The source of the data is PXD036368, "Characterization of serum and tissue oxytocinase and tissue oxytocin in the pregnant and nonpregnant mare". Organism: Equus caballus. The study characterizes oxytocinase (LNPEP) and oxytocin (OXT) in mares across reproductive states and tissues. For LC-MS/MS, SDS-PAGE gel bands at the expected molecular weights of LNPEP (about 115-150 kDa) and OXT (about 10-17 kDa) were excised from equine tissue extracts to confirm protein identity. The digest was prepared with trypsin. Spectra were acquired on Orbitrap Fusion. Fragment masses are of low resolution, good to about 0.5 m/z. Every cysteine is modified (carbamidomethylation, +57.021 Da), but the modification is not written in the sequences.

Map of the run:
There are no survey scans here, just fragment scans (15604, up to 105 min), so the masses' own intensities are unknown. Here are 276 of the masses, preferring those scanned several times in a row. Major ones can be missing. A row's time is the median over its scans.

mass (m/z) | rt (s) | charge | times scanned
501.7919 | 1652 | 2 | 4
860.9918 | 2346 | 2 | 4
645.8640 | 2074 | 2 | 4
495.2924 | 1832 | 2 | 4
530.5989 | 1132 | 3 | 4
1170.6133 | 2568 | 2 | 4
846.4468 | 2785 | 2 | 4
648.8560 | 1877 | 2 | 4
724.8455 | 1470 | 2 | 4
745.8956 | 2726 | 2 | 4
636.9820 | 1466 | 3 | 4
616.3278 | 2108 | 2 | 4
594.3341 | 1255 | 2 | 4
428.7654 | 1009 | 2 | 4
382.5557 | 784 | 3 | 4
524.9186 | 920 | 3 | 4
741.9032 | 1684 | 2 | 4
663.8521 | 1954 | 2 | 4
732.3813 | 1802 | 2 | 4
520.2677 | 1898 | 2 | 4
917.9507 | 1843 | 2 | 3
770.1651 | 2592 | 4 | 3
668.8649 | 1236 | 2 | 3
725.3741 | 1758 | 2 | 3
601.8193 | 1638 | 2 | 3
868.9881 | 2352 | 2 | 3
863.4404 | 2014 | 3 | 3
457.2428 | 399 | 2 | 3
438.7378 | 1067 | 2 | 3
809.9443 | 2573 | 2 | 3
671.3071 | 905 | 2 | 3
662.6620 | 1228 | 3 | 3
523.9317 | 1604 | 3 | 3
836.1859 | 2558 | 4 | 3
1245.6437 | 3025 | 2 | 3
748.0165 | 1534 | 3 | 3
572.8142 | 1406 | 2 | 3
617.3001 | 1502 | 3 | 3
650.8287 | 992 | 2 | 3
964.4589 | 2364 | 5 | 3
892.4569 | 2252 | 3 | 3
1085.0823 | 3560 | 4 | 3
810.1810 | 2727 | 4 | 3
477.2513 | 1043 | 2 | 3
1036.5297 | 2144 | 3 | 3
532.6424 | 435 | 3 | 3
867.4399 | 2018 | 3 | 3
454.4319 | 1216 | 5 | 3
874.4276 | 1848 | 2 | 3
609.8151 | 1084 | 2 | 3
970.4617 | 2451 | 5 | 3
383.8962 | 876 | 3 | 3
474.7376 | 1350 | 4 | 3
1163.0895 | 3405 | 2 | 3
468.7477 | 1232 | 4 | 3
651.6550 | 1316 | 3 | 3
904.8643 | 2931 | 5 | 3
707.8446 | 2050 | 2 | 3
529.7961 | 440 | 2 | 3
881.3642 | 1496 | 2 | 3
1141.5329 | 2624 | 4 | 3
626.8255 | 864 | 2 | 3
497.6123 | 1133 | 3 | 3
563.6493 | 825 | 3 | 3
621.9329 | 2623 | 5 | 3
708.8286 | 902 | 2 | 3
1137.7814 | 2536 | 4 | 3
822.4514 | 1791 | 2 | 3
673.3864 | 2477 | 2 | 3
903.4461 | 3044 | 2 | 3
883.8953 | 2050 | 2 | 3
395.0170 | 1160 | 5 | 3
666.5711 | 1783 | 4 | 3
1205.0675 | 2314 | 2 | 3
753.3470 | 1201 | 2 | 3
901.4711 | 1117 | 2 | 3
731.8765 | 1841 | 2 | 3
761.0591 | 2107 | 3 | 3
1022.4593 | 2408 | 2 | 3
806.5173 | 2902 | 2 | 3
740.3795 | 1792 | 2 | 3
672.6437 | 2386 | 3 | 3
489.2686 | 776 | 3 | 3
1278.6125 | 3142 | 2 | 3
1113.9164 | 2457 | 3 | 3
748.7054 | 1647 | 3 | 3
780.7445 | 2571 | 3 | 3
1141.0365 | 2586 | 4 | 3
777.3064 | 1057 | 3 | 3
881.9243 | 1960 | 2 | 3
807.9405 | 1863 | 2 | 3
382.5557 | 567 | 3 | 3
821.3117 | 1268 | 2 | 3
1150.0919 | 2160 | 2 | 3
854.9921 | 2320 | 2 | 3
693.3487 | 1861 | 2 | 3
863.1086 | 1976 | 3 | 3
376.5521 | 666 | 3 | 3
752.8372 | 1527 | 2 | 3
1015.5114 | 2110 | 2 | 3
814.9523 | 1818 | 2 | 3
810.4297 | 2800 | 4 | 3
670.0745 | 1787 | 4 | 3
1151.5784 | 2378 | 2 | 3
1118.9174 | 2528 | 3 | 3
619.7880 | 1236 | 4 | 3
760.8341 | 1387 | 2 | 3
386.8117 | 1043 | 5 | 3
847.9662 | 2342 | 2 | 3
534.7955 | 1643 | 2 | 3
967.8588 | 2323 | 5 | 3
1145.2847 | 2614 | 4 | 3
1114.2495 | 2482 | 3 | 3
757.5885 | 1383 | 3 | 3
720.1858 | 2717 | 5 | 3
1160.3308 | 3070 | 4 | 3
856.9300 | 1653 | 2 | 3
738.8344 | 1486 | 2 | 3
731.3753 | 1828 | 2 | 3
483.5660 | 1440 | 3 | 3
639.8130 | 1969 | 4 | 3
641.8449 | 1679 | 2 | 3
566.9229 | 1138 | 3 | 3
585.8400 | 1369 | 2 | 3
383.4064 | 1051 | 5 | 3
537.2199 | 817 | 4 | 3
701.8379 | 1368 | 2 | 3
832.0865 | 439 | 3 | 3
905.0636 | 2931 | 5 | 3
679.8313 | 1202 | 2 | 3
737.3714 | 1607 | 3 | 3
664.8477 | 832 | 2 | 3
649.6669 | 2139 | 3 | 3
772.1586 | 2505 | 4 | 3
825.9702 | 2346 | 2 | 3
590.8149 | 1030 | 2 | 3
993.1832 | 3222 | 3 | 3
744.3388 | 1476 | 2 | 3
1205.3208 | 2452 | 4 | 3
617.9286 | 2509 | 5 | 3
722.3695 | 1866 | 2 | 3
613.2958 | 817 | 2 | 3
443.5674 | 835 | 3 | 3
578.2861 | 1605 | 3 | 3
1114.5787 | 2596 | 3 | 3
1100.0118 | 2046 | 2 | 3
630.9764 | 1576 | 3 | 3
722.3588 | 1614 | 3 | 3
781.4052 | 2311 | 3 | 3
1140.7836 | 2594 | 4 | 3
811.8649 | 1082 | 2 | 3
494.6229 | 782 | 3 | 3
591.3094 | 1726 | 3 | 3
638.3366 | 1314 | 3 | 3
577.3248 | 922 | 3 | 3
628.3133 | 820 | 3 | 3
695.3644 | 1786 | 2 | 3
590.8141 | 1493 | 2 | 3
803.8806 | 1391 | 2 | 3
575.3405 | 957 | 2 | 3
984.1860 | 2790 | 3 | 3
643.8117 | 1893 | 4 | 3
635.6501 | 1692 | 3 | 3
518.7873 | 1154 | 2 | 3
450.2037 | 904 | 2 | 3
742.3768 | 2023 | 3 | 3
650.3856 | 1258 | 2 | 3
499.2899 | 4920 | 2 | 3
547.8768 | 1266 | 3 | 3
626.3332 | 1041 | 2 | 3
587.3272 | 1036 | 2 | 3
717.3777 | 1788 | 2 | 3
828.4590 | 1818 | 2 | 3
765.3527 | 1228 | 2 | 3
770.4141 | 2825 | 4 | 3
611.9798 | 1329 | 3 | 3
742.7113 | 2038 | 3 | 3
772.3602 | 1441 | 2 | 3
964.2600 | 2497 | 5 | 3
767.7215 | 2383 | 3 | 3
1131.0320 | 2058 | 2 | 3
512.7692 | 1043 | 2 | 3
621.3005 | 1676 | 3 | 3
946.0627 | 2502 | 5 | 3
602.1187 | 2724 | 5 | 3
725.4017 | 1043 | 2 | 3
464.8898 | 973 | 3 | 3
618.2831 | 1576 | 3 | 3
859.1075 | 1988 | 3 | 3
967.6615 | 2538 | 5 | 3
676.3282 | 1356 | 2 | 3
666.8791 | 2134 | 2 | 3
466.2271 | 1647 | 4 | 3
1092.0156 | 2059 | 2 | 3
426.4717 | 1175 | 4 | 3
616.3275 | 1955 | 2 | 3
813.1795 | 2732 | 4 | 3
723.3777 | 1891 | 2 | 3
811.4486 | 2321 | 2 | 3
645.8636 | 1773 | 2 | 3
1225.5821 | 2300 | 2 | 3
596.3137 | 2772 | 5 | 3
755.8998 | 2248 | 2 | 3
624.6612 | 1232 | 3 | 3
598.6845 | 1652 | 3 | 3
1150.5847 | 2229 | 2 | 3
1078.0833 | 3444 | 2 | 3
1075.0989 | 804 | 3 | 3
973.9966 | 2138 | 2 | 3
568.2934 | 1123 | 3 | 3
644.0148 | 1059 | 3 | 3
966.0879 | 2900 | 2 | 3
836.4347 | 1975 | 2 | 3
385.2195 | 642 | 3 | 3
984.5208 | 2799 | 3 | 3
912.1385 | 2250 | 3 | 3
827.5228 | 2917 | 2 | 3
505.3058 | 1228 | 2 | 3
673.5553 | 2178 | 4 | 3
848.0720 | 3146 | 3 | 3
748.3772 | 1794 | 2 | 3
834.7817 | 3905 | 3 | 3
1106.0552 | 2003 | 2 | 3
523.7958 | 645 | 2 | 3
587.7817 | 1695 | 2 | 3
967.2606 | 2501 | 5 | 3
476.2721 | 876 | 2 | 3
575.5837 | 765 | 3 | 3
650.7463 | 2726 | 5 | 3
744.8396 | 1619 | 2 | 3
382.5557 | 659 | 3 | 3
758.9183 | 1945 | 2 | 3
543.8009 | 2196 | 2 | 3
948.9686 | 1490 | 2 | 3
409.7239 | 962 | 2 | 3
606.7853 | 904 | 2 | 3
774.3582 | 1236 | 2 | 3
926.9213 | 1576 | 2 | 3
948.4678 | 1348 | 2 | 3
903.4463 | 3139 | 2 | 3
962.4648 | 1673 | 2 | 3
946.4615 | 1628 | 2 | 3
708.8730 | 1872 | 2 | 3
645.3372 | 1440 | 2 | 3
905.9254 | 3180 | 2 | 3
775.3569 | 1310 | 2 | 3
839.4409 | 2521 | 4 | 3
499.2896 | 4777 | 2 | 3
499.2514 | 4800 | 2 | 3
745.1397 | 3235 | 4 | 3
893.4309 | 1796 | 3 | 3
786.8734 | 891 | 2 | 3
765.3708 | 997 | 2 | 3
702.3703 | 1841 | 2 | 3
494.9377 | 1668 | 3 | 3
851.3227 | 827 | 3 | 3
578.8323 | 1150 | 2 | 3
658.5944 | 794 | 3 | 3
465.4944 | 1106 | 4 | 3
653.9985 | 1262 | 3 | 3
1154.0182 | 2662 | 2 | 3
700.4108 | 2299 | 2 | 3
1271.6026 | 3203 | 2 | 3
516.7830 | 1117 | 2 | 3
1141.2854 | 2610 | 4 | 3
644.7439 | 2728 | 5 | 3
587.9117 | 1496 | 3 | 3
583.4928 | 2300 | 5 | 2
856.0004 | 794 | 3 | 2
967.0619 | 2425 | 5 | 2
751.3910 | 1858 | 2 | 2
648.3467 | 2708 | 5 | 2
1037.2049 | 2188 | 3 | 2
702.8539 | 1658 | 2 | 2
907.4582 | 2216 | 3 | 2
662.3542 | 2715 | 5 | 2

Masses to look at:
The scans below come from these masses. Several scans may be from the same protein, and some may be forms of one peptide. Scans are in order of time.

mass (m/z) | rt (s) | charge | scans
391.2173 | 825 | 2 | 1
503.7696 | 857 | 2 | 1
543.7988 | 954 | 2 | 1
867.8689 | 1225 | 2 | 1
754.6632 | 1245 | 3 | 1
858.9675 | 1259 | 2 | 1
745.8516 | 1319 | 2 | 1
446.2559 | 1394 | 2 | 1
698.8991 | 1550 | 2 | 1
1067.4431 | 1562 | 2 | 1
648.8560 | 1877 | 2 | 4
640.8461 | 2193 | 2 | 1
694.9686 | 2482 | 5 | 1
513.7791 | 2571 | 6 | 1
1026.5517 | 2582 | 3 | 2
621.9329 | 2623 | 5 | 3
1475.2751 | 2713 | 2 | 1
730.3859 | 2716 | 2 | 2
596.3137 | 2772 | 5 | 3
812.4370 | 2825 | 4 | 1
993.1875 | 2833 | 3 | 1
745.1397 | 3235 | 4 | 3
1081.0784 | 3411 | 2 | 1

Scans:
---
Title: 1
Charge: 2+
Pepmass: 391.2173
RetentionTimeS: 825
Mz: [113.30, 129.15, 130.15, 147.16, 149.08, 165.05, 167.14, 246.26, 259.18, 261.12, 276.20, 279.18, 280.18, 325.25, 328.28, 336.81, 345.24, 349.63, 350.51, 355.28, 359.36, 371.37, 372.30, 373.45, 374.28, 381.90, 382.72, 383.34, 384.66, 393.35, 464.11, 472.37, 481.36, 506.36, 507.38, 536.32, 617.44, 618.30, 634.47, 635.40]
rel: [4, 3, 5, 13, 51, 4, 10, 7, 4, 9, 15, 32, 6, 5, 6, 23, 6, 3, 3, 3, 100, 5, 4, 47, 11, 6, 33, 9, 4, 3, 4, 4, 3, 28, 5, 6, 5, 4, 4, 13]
Candidates:
1. FIM[Oxidation]GIGK, 25%
2. FLM[Oxidation]GLGK, 25%
I/L variants: identical fragment masses.
Source protein: non-specific serine/threonine protein kinase (CSNK1E, A0A9L0S7G4), if the peptide is right
Fragment assignments for the leading candidate:
129.15 → y1-H2O
130.15 → y1-NH3
147.16 → y1
261.12 → b2
634.47 → y6
635.40 → b6

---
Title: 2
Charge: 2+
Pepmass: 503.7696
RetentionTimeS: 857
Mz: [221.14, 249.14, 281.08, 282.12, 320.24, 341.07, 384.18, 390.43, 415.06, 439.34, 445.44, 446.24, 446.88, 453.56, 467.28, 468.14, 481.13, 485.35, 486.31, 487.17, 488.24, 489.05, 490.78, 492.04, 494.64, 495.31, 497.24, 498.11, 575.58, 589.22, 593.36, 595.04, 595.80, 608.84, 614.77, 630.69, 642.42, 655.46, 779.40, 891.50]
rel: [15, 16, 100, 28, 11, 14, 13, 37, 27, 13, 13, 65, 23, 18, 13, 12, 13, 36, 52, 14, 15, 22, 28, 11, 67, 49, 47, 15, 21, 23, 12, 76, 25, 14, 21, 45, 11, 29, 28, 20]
Candidates: not identified

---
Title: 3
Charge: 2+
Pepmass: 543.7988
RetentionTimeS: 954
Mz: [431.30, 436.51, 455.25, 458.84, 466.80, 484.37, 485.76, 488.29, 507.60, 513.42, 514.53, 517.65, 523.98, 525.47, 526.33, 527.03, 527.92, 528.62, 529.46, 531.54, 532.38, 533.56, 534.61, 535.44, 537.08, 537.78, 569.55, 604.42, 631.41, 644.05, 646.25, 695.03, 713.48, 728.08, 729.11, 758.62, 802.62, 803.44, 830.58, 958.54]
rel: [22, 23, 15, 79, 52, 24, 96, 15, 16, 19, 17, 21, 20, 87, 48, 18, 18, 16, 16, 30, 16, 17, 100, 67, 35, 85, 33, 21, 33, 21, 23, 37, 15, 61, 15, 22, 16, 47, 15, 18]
Candidates:
1. VAIGSDIGQAR, 90%
Source protein: Guanine nucleotide-binding protein subunit gamma (GNG14, F6S600)
Fragment assignments:
431.30 → y4
458.84 → y9++
534.61 → p-H2O++
713.48 → b8
803.44 → y8

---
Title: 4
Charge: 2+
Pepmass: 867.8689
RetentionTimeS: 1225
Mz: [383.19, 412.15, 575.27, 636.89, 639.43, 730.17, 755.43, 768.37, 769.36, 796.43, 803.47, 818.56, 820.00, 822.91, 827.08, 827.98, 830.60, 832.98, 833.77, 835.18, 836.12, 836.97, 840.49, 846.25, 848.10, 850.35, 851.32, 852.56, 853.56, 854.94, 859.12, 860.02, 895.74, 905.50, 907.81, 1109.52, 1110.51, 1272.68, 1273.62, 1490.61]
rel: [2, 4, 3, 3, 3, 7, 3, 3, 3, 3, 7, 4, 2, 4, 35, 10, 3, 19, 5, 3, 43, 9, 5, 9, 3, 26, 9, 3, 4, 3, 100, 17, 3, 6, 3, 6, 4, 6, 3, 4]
Candidates:
1. EM[Oxidation]GEYGFHEYTEVK, 99%
Source protein: aldehyde dehydrogenase (NAD(+)) (ALDH1A1, A0A3Q2KZJ6)
Fragment assignments:
636.89 → y10++
639.43 → y5
730.17 → y12++
768.37 → y6
803.47 → y13++
830.60 → b7
859.12 → p-H2O++
905.50 → y7
1109.52 → y9
1110.51 → y9 iso1
1272.68 → y10
1273.62 → y10 iso1

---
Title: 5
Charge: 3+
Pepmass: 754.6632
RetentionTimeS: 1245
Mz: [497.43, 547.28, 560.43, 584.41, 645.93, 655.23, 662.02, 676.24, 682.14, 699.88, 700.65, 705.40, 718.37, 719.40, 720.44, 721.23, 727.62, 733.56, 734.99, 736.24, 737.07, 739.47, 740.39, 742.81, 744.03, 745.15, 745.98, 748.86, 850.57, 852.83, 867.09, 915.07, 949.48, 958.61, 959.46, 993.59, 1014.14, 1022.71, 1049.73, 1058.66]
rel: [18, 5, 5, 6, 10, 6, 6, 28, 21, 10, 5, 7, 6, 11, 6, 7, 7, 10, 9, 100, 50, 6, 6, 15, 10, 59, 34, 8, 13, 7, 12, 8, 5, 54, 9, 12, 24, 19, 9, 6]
Candidates:
1. FAQSEM[Oxidation]DDDDVPEDTIYKK, 99%
Source protein: Coagulation factor V (F5, F7DZ01)
Fragment assignments:
497.43 → y8++
662.02 → y11++
682.14 → y17+++ or a6
719.40 → y12++
739.47 → b13-H2O++
850.57 → y14++
915.07 → y15++
949.48 → y16-H2O++
958.61 → y16++
993.59 → y8
1022.71 → y17++

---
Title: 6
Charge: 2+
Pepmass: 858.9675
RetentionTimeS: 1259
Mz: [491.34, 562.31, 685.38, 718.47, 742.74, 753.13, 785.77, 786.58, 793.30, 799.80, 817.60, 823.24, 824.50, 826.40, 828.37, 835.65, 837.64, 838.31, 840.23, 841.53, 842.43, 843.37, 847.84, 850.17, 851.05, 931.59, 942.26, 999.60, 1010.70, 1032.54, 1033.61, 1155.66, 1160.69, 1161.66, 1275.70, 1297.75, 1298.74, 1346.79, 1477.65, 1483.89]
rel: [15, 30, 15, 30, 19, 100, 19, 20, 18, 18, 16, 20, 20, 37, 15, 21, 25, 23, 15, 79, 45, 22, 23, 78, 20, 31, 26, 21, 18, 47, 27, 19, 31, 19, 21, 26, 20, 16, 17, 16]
Candidates:
1. VLSAADKTNVK[Formyl]AAWSK, 90%
Source protein: Hemoglobin subunit alpha (HBA, P01958) (or a close relative)
Fragment assignments:
491.34 → y4
562.31 → y5
685.38 → b7
718.47 → y6
753.13 → y14++
786.58 → b8
817.60 → y7
850.17 → p-H2O++
931.59 → y8
999.60 → b10
1032.54 → y9
1033.61 → y9 iso1
1155.66 → b11
1160.69 → y10
1161.66 → y10 iso1
1275.70 → y11
1297.75 → b13
1298.74 → b13 iso1
1346.79 → y12
1483.89 → b14

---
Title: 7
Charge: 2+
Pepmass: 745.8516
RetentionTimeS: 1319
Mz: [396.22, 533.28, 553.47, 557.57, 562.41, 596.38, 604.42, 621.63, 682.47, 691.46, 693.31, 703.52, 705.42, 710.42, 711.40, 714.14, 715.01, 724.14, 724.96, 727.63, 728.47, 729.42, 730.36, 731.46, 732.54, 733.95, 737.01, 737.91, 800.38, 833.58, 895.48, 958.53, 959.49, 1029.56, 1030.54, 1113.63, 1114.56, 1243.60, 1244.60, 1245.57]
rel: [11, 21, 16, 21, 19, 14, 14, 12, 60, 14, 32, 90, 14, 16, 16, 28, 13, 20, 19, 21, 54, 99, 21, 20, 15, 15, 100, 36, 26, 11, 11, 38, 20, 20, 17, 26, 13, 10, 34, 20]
Candidates:
1. M[Oxidation]VSQAGTGFSFNTK, 90%
Source protein: Large ribosomal subunit protein bL33m (A0A9L0RX38)
Fragment assignments:
533.28 → b5
596.38 → y5
691.46 → b7
737.01 → p-H2O++
800.38 → y7
895.48 → b9
958.53 → y9
959.49 → y9 iso1
1029.56 → y10
1243.60 → b12
1244.60 → y12
1245.57 → y12 iso1

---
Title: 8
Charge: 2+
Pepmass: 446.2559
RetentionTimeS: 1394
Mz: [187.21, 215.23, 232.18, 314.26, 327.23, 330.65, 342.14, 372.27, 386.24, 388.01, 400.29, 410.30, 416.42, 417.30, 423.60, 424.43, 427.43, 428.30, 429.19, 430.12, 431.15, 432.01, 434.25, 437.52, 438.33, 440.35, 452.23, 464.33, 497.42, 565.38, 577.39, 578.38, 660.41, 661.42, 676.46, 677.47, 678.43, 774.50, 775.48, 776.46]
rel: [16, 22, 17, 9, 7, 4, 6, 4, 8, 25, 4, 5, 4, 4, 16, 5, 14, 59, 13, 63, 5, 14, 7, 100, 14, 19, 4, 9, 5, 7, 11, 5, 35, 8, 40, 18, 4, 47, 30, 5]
Candidates:
1. RGIIGYNV, 99%
Source protein: ATP synthase subunit (F7BYD1)
Fragment assignments:
215.23 → y2-NH3
232.18 → y2
327.23 → b3
388.01 → b7++
434.25 → y4-H2O
437.52 → p-H2O++
440.35 → b4
452.23 → y4
497.42 → b5
565.38 → y5
660.41 → b6
774.50 → b7
775.48 → b7 iso1

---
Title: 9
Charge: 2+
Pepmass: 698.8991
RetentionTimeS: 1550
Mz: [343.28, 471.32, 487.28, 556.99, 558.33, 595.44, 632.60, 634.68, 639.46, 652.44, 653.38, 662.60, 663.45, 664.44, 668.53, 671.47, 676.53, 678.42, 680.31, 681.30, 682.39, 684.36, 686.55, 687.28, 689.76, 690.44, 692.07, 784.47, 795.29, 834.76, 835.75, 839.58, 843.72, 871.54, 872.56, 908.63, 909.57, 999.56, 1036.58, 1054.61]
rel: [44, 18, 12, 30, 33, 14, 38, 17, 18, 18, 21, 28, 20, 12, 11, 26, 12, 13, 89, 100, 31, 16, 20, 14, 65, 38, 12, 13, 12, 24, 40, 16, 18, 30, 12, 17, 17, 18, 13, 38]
Candidates:
1. VGLQQSLLSQPAR, 99%
Source protein: Polymerase delta-interacting protein 3 (POLDIP3, A0A9L0TU13)
Fragment assignments:
343.28 → y3
471.32 → y4
558.33 → y5
595.44 → b6-H2O
653.38 → y6-H2O
671.47 → y6
689.76 → p-H2O++
784.47 → y7
839.58 → b8
871.54 → y8
872.56 → y8 iso1
908.63 → b9-H2O
909.57 → b9-NH3
999.56 → y9
1036.58 → b10-H2O
1054.61 → b10

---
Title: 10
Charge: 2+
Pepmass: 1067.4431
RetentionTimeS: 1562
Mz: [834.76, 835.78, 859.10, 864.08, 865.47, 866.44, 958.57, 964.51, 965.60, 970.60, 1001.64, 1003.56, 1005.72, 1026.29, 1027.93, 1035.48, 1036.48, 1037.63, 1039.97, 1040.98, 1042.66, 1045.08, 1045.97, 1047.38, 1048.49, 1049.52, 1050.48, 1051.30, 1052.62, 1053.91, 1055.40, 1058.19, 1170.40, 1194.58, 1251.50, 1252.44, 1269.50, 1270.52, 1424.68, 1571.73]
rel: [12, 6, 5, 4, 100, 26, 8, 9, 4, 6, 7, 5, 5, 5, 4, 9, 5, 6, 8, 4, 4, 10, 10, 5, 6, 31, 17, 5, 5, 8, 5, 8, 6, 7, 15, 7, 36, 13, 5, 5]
Candidates:
1. FAQSEM[Oxidation]DDDDVPEDTIYK, 90%
Source protein: Coagulation factor V (F5, F7DZ01)
Fragment assignments:
865.47 → y7
866.44 → y7 iso1
958.57 → y16++
964.51 → y8
965.60 → y8 iso1
1055.40 → b9
1170.40 → b10
1194.58 → y10
1251.50 → b11-H2O
1269.50 → b11
1270.52 → b11 iso1
1424.68 → y12
1571.73 → y13

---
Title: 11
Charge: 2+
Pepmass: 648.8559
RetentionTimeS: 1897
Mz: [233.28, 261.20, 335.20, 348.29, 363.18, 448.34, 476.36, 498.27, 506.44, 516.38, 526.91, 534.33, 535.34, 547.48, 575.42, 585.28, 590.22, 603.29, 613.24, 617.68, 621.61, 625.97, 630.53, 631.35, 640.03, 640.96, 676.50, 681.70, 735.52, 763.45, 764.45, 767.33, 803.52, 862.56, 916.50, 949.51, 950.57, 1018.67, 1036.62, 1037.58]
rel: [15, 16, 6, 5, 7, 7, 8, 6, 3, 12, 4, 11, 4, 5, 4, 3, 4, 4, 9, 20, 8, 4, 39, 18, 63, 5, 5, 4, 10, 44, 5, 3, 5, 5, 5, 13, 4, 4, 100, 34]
Candidates:
1. FLSSVSTVLTS[Formyl]K, 45%
2. FLSSVSTVLT[Formyl]SK, 35%
3. FLSSVST[Formyl]VLTSK, 5%
Same sequence; the site is what is uncertain.
Source protein: Hemoglobin subunit alpha (HBA, P01958) (or a close relative)
Fragment assignments for the leading candidate:
233.28 → a2
261.20 → b2
348.29 → b3
363.18 → y3
476.36 → y4
506.44 → a5
516.38 → b5-H2O
534.33 → b5
535.34 → b5 iso1
575.42 → y5
603.29 → b6-H2O
640.03 → p-H2O++
676.50 → y6
763.45 → y7
764.45 → y7 iso1
803.52 → b8-H2O
862.56 → y8
916.50 → b9-H2O
949.51 → y9
950.57 → y9 iso1
1036.62 → y10
1037.58 → y10 iso1

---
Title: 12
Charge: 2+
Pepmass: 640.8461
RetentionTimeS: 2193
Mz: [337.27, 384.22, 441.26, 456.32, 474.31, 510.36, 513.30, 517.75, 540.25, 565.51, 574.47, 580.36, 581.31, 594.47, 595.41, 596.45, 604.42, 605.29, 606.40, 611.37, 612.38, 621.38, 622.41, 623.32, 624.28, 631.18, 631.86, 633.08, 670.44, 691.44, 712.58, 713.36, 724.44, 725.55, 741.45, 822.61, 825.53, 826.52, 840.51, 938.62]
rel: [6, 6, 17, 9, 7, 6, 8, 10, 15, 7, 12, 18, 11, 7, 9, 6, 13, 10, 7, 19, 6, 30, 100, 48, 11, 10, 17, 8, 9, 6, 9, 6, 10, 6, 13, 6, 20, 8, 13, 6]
Candidates:
1. VGDALTLAVGHLD, 99%
Source protein: Hemoglobin subunit alpha (HBA, P01958) (or a close relative)
Fragment assignments:
384.22 → y3
441.26 → y4
456.32 → b5
540.25 → y5
574.47 → b12++
611.37 → y6
612.38 → y6 iso1
631.86 → p-H2O++
670.44 → b7
724.44 → y7
725.55 → y7 iso1
741.45 → b8
822.61 → b9-H2O
825.53 → y8
826.52 → y8 iso1
840.51 → b9
938.62 → y9

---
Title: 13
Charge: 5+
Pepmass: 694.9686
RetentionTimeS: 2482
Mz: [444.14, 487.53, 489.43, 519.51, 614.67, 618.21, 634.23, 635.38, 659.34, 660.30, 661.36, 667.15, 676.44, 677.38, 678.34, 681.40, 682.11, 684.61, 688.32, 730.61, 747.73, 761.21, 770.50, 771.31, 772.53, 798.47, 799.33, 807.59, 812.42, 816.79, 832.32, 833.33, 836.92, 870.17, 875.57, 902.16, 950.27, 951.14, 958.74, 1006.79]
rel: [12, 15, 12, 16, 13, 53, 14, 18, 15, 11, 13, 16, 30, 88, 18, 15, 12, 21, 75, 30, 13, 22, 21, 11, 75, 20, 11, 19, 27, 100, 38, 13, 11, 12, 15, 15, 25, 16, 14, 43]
Candidates:
1. AHGQKVGDALTLAVGHLDDLPGALSNLSDLHAHK, 90%
Source protein: a variant or close relative of Hemoglobin subunit alpha (HBA, P01958)
Fragment assignments:
489.43 → b10++
618.21 → y11++
661.36 → b7-NH3
681.40 → b14++
730.61 → y14++
807.59 → y7
832.32 → y24+++
902.16 → y17++
958.74 → y18++
1006.79 → b20++

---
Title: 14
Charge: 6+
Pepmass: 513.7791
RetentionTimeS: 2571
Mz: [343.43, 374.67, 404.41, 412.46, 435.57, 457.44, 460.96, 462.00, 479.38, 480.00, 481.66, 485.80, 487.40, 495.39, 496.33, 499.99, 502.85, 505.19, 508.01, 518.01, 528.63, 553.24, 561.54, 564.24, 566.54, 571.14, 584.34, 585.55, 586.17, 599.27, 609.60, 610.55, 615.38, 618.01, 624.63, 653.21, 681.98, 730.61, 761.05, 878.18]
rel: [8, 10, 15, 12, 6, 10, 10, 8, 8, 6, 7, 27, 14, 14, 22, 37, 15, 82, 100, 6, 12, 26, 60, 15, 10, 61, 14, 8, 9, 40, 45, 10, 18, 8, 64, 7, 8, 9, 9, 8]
Candidates:
1. KVGDALTLAVGHLDDLPGALSNLSDLHAHK, 90%
Source protein: Hemoglobin subunit alpha (HBA, P01958) (or a close relative)
Fragment assignments:
343.43 → b7++
404.41 → y7++
435.57 → b9++
460.96 → y8++
502.85 → b15+++
518.01 → y9++
561.54 → y10++
584.34 → b6
618.01 → y11++
730.61 → y14++
761.05 → y22+++
878.18 → b18-H2O++

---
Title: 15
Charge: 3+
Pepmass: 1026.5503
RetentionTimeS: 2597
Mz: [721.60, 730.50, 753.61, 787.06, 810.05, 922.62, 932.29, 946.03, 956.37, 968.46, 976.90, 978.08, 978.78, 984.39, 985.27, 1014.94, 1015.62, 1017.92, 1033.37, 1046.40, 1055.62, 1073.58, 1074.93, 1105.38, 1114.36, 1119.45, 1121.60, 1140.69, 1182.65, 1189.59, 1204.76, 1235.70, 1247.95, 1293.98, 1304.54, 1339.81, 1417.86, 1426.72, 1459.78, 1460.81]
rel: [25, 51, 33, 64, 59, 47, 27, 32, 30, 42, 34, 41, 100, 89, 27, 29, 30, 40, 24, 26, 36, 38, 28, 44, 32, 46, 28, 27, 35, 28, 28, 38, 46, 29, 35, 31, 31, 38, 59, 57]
Candidates:
1. KVGDALTLAVGHLDDLPGALSNLSDLHAHK, 90%
Source protein: Hemoglobin subunit alpha (HBA, P01958) (or a close relative)
Fragment assignments:
730.50 → y14++
753.61 → b15++
787.06 → y15++ or b24+++
810.05 → b16++
922.62 → b19++
932.29 → b28+++ or y27+++
968.46 → b10
1055.62 → y20++
1105.38 → y21++
1121.60 → y10
1140.69 → y22++
1247.95 → y24++
1293.98 → b26++
1304.54 → y25++
1339.81 → y26++
1459.78 → y14
1460.81 → y14 iso1

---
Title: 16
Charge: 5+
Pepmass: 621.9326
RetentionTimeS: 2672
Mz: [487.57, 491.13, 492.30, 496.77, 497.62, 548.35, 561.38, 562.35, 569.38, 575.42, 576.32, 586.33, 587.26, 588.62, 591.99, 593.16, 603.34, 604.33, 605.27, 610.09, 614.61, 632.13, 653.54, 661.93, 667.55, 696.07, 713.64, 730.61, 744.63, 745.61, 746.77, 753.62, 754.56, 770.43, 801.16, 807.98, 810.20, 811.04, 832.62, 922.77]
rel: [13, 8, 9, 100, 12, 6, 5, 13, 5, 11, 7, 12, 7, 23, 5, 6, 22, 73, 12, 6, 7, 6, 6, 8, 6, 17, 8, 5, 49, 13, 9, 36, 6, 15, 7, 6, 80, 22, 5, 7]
Candidates:
1. KVGDALTLAVGHLDDLPGALSNLS[Formyl]DLHAHK, 20%
2. KVGDALTLAVGHLDDLPGALS[Formyl]NLSDLHAHK, 20%
Same sequence; the site is what is uncertain.
Source protein: Hemoglobin subunit alpha (HBA, P01958) (or a close relative), if the peptide is right
Fragment assignments for the leading candidate:
492.30 → y4
575.42 → y10++
696.07 → b14++ or y13++
713.64 → y20+++
744.63 → y14++ or b15-H2O++
753.62 → b15++
770.43 → a8 or y22+++
810.20 → b16++
922.77 → b19++

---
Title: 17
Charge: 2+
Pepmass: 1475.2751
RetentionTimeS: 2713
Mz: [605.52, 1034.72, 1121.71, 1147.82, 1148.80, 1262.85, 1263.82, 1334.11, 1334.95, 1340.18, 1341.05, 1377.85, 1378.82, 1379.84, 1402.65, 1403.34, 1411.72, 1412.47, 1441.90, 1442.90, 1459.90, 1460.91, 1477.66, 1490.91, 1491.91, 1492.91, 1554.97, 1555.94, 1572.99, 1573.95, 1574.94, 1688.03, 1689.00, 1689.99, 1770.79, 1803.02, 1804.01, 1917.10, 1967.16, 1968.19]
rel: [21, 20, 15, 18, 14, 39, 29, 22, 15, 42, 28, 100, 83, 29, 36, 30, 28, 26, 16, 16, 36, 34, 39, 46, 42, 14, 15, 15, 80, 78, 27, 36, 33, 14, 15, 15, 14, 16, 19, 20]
Compared with scan 15, this peptide measures about 128.09 Da lighter. Recurring here: that scan's y10, y14 and y26++.
Candidates:
1. VGDALTLAVGHLDDLPGALSNLSDLHAHK, 90%
Source protein: Hemoglobin subunit alpha (HBA, P01958) (or a close relative)
Fragment assignments:
605.52 → y5
1034.72 → y9 or b11
1121.71 → y10
1147.82 → b12
1148.80 → b12 iso1
1262.85 → b13
1263.82 → b13 iso1
1334.11 → b27++
1340.18 → y26++
1377.85 → b14
1378.82 → b14 iso1
1402.65 → b28++
1441.90 → y14-H2O
1459.90 → y14
1460.91 → y14 iso1
1490.91 → b15
1491.91 → b15 iso1
1554.97 → y15-H2O
1572.99 → y15
1573.95 → y15 iso1
1688.03 → y16
1689.00 → y16 iso1
1803.02 → y17
1804.01 → y17 iso1

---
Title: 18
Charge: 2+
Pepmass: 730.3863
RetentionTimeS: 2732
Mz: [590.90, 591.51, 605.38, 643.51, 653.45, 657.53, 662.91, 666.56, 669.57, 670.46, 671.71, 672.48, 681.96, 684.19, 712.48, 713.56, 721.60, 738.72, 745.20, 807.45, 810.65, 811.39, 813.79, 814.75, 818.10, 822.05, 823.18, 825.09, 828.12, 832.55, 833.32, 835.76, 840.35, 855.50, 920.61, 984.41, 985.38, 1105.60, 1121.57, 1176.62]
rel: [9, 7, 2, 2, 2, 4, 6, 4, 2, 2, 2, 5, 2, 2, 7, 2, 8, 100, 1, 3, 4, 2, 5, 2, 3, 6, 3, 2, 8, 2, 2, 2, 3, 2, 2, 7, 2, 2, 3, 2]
Candidates:
1. PGALSNLSDLHAHK, 90%
Source protein: Hemoglobin subunit alpha (HBA, P01958) (or a close relative)
Fragment assignments:
605.38 → y5
681.96 → y13++
807.45 → y7
855.50 → b9
1105.60 → b11
1121.57 → y10

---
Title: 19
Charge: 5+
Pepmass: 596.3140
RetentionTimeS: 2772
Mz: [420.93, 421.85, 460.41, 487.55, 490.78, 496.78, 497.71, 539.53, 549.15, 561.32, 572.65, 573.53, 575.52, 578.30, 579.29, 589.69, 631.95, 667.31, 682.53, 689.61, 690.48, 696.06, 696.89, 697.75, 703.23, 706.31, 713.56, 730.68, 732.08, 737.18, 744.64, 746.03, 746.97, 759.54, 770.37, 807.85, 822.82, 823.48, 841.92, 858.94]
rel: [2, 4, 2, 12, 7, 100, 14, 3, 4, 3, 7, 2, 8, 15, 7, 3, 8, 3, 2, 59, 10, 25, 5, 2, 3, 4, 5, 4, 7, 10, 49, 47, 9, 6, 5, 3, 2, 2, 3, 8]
Candidates:
1. VGDALTLAVGHLDDLPGALS[Formyl]NLSDLHAHK, 20%
2. VGDALTLAVGHLDDLPGALSNLS[Formyl]DLHAHK, 15%
Same sequence; the site is what is uncertain.
Source protein: Hemoglobin subunit alpha (HBA, P01958) (or a close relative), if the peptide is right
Fragment assignments for the leading candidate:
496.78 → y14+++
689.61 → b14++
696.06 → y13++
737.18 → b15-H2O++
744.64 → y14++
746.03 → b15++

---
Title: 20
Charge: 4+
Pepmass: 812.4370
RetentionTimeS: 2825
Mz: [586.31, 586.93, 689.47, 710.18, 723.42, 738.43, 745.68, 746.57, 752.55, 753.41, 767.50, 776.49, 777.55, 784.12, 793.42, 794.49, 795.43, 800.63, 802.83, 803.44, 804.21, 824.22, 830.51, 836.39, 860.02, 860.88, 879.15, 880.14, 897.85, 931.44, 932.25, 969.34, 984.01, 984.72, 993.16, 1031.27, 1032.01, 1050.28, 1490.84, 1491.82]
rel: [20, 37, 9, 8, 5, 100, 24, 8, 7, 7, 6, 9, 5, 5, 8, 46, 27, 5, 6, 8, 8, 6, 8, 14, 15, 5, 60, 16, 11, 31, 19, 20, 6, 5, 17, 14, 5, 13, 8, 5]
Candidates:
1. VGDALTLAVGHLDDLPGALSNLS[Formyl]DLHAHKLR, 15%
2. VGDALTLAVGHLDDLPGALS[Formyl]NLSDLHAHKLR, 15%
3. VGDALTLAVGHLDDLPGALSNLSDLHAHK[Formyl]LR, 10%
Same sequence; the site is what is uncertain.
Source protein: Hemoglobin subunit alpha (HBA, P01958) (or a close relative), if the peptide is right
Fragment assignments for the leading candidate:
586.31 → y16+++
689.47 → b14++
710.18 → y12++
723.42 → b8-H2O
738.43 → y20+++
745.68 → b15++
784.12 → y21+++
794.49 → b16++
803.44 → y22+++
830.51 → y15++
836.39 → y23+++
860.02 → y24+++
879.15 → y16++
931.44 → y26+++
984.01 → y18-H2O++
993.16 → y18++
1031.27 → y29+++
1050.28 → y30+++ or y19++
1490.84 → b15
1491.82 → b15 iso1

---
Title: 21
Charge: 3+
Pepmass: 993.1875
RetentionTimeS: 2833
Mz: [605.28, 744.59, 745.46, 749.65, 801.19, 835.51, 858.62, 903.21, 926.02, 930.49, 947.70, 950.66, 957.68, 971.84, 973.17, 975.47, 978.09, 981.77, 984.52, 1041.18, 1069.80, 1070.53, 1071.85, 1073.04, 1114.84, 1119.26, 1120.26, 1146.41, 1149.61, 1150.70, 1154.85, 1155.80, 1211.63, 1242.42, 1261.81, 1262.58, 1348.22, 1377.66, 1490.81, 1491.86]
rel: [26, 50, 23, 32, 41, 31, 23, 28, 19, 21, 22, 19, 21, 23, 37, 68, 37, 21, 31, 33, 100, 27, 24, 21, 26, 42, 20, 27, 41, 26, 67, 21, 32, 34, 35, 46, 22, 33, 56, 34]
Candidates:
1. VGDALTLAVGHLDDLPGALSNLS[Formyl]DLHAHK, 35%
Source protein: Hemoglobin subunit alpha (HBA, P01958) (or a close relative), if the peptide is right
Fragment assignments:
605.28 → y5
744.59 → y14++
801.19 → y15++
835.51 → y7
858.62 → y16++ or b18++
903.21 → y26+++
930.49 → y8-H2O
1041.18 → y19++
1069.80 → y20++
1071.85 → b22++
1119.26 → y21++
1149.61 → y10
1150.70 → y10 iso1
1154.85 → y22++
1211.63 → y23++
1261.81 → y24++
1262.58 → y11 or b13
1377.66 → b14
1490.81 → b15
1491.86 → b15 iso1

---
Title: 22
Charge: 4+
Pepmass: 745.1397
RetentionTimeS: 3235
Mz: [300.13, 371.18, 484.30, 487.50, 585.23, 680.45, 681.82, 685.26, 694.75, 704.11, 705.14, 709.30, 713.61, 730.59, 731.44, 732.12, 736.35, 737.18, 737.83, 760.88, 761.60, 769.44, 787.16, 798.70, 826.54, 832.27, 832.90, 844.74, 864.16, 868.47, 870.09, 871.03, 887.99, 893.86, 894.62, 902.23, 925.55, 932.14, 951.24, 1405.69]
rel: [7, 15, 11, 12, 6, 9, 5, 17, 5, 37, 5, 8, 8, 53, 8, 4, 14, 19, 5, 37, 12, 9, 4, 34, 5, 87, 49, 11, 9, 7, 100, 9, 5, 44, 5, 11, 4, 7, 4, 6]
Candidates: not identified

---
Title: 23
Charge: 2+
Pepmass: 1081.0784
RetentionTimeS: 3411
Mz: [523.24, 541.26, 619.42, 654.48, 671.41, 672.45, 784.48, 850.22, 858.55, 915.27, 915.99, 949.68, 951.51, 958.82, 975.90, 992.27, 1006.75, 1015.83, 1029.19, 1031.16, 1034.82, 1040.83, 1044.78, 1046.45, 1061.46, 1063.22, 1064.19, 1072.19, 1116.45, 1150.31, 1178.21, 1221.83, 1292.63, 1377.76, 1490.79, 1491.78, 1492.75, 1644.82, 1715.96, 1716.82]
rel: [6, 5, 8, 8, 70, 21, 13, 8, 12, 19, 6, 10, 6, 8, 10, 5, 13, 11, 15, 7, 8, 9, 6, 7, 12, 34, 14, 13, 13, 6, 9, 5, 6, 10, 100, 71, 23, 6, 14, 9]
Against scan 17, the neutral mass is about 788.39 Da lighter. The peaks in common include scan 17's b14 and b15. Shifted by that mass: scan 17's y14 to 671.41 (y7 here), y15 to 784.48 (y8 here).
Candidates:
1. VGDALTLAVGHLDDLPGALSNL, 90%
Source protein: Hemoglobin subunit alpha (HBA, P01958) (or a close relative)
Fragment assignments:
671.41 → y7
672.45 → y7 iso1
784.48 → y8
858.55 → b18++
915.27 → b19++
949.68 → b20-H2O++
958.82 → b20++
1015.83 → b21++
1072.19 → p-H2O++
1377.76 → b14
1490.79 → b15
1491.78 → y15
1492.75 → y15 iso1
1644.82 → b17
1715.96 → b18
1716.82 → b18 iso1

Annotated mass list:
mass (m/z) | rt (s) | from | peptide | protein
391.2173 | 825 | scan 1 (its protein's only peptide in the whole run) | FIM[Oxidation]GIGK (only a guess) | CSNK1E, if the peptide is right (rests on one peptide)
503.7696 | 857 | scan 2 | unlabelled | -
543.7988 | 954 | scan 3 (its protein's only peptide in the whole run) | VAIGSDIGQAR | GNG14 (rests on one peptide)
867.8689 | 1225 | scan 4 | EM[Oxidation]GEYGFHEYTEVK | ALDH1A1
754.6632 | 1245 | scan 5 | FAQSEM[Oxidation]DDDDVPEDTIYKK | Coagulation factor V (F7DZ01)
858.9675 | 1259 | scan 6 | VLSAADKTNVK[Formyl]AAWSK | HBA (or a close relative)
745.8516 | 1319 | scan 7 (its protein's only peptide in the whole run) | M[Oxidation]VSQAGTGFSFNTK | Large ribosomal subunit protein bL33m (A0A9L0RX38) (rests on one peptide)
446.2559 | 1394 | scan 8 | RGIIGYNV | ATP synthase subunit (F7BYD1)
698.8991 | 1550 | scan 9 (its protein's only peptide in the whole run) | VGLQQSLLSQPAR | POLDIP3 (rests on one peptide)
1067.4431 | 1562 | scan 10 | FAQSEM[Oxidation]DDDDVPEDTIYK | Coagulation factor V (F7DZ01)
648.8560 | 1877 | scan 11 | FLSSVSTVLTS[Formyl]K (site uncertain) | HBA (or a close relative)
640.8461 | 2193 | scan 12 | VGDALTLAVGHLD | HBA (or a close relative)
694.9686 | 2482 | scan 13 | AHGQKVGDALTLAVGHLDDLPGALSNLSDLHAHK | a variant or close relative of HBA
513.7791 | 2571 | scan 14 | KVGDALTLAVGHLDDLPGALSNLSDLHAHK | HBA (or a close relative)
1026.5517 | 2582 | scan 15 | KVGDALTLAVGHLDDLPGALSNLSDLHAHK | HBA (or a close relative)
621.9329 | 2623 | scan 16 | KVGDALTLAVGHLDDLPGALSNLS[Formyl]DLHAHK (only a guess) | HBA (or a close relative), if the peptide is right
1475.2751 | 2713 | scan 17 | VGDALTLAVGHLDDLPGALSNLSDLHAHK | HBA (or a close relative)
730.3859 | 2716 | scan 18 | PGALSNLSDLHAHK | HBA (or a close relative)
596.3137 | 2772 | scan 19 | VGDALTLAVGHLDDLPGALS[Formyl]NLSDLHAHK (only a guess) | HBA (or a close relative), if the peptide is right
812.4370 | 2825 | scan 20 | VGDALTLAVGHLDDLPGALSNLS[Formyl]DLHAHKLR (only a guess) | HBA (or a close relative), if the peptide is right
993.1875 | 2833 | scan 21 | VGDALTLAVGHLDDLPGALSNLS[Formyl]DLHAHK (only a guess) | HBA (or a close relative), if the peptide is right
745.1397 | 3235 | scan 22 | unlabelled | -
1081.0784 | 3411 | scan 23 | VGDALTLAVGHLDDLPGALSNL | HBA (or a close relative)

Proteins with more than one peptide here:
- Scans 5 and 10: 2 peptides of Coagulation factor V (F5, F7DZ01). These scans cover residues 1641-1659 of its 2266 residues.
- Scans 6, 11, 12, 13, 14, 15, 17, 18 and 23: 8 peptides of Hemoglobin subunit alpha (HBA, P01958) or of its close relatives. Scans 16, 19, 20 and 21 may belong here too.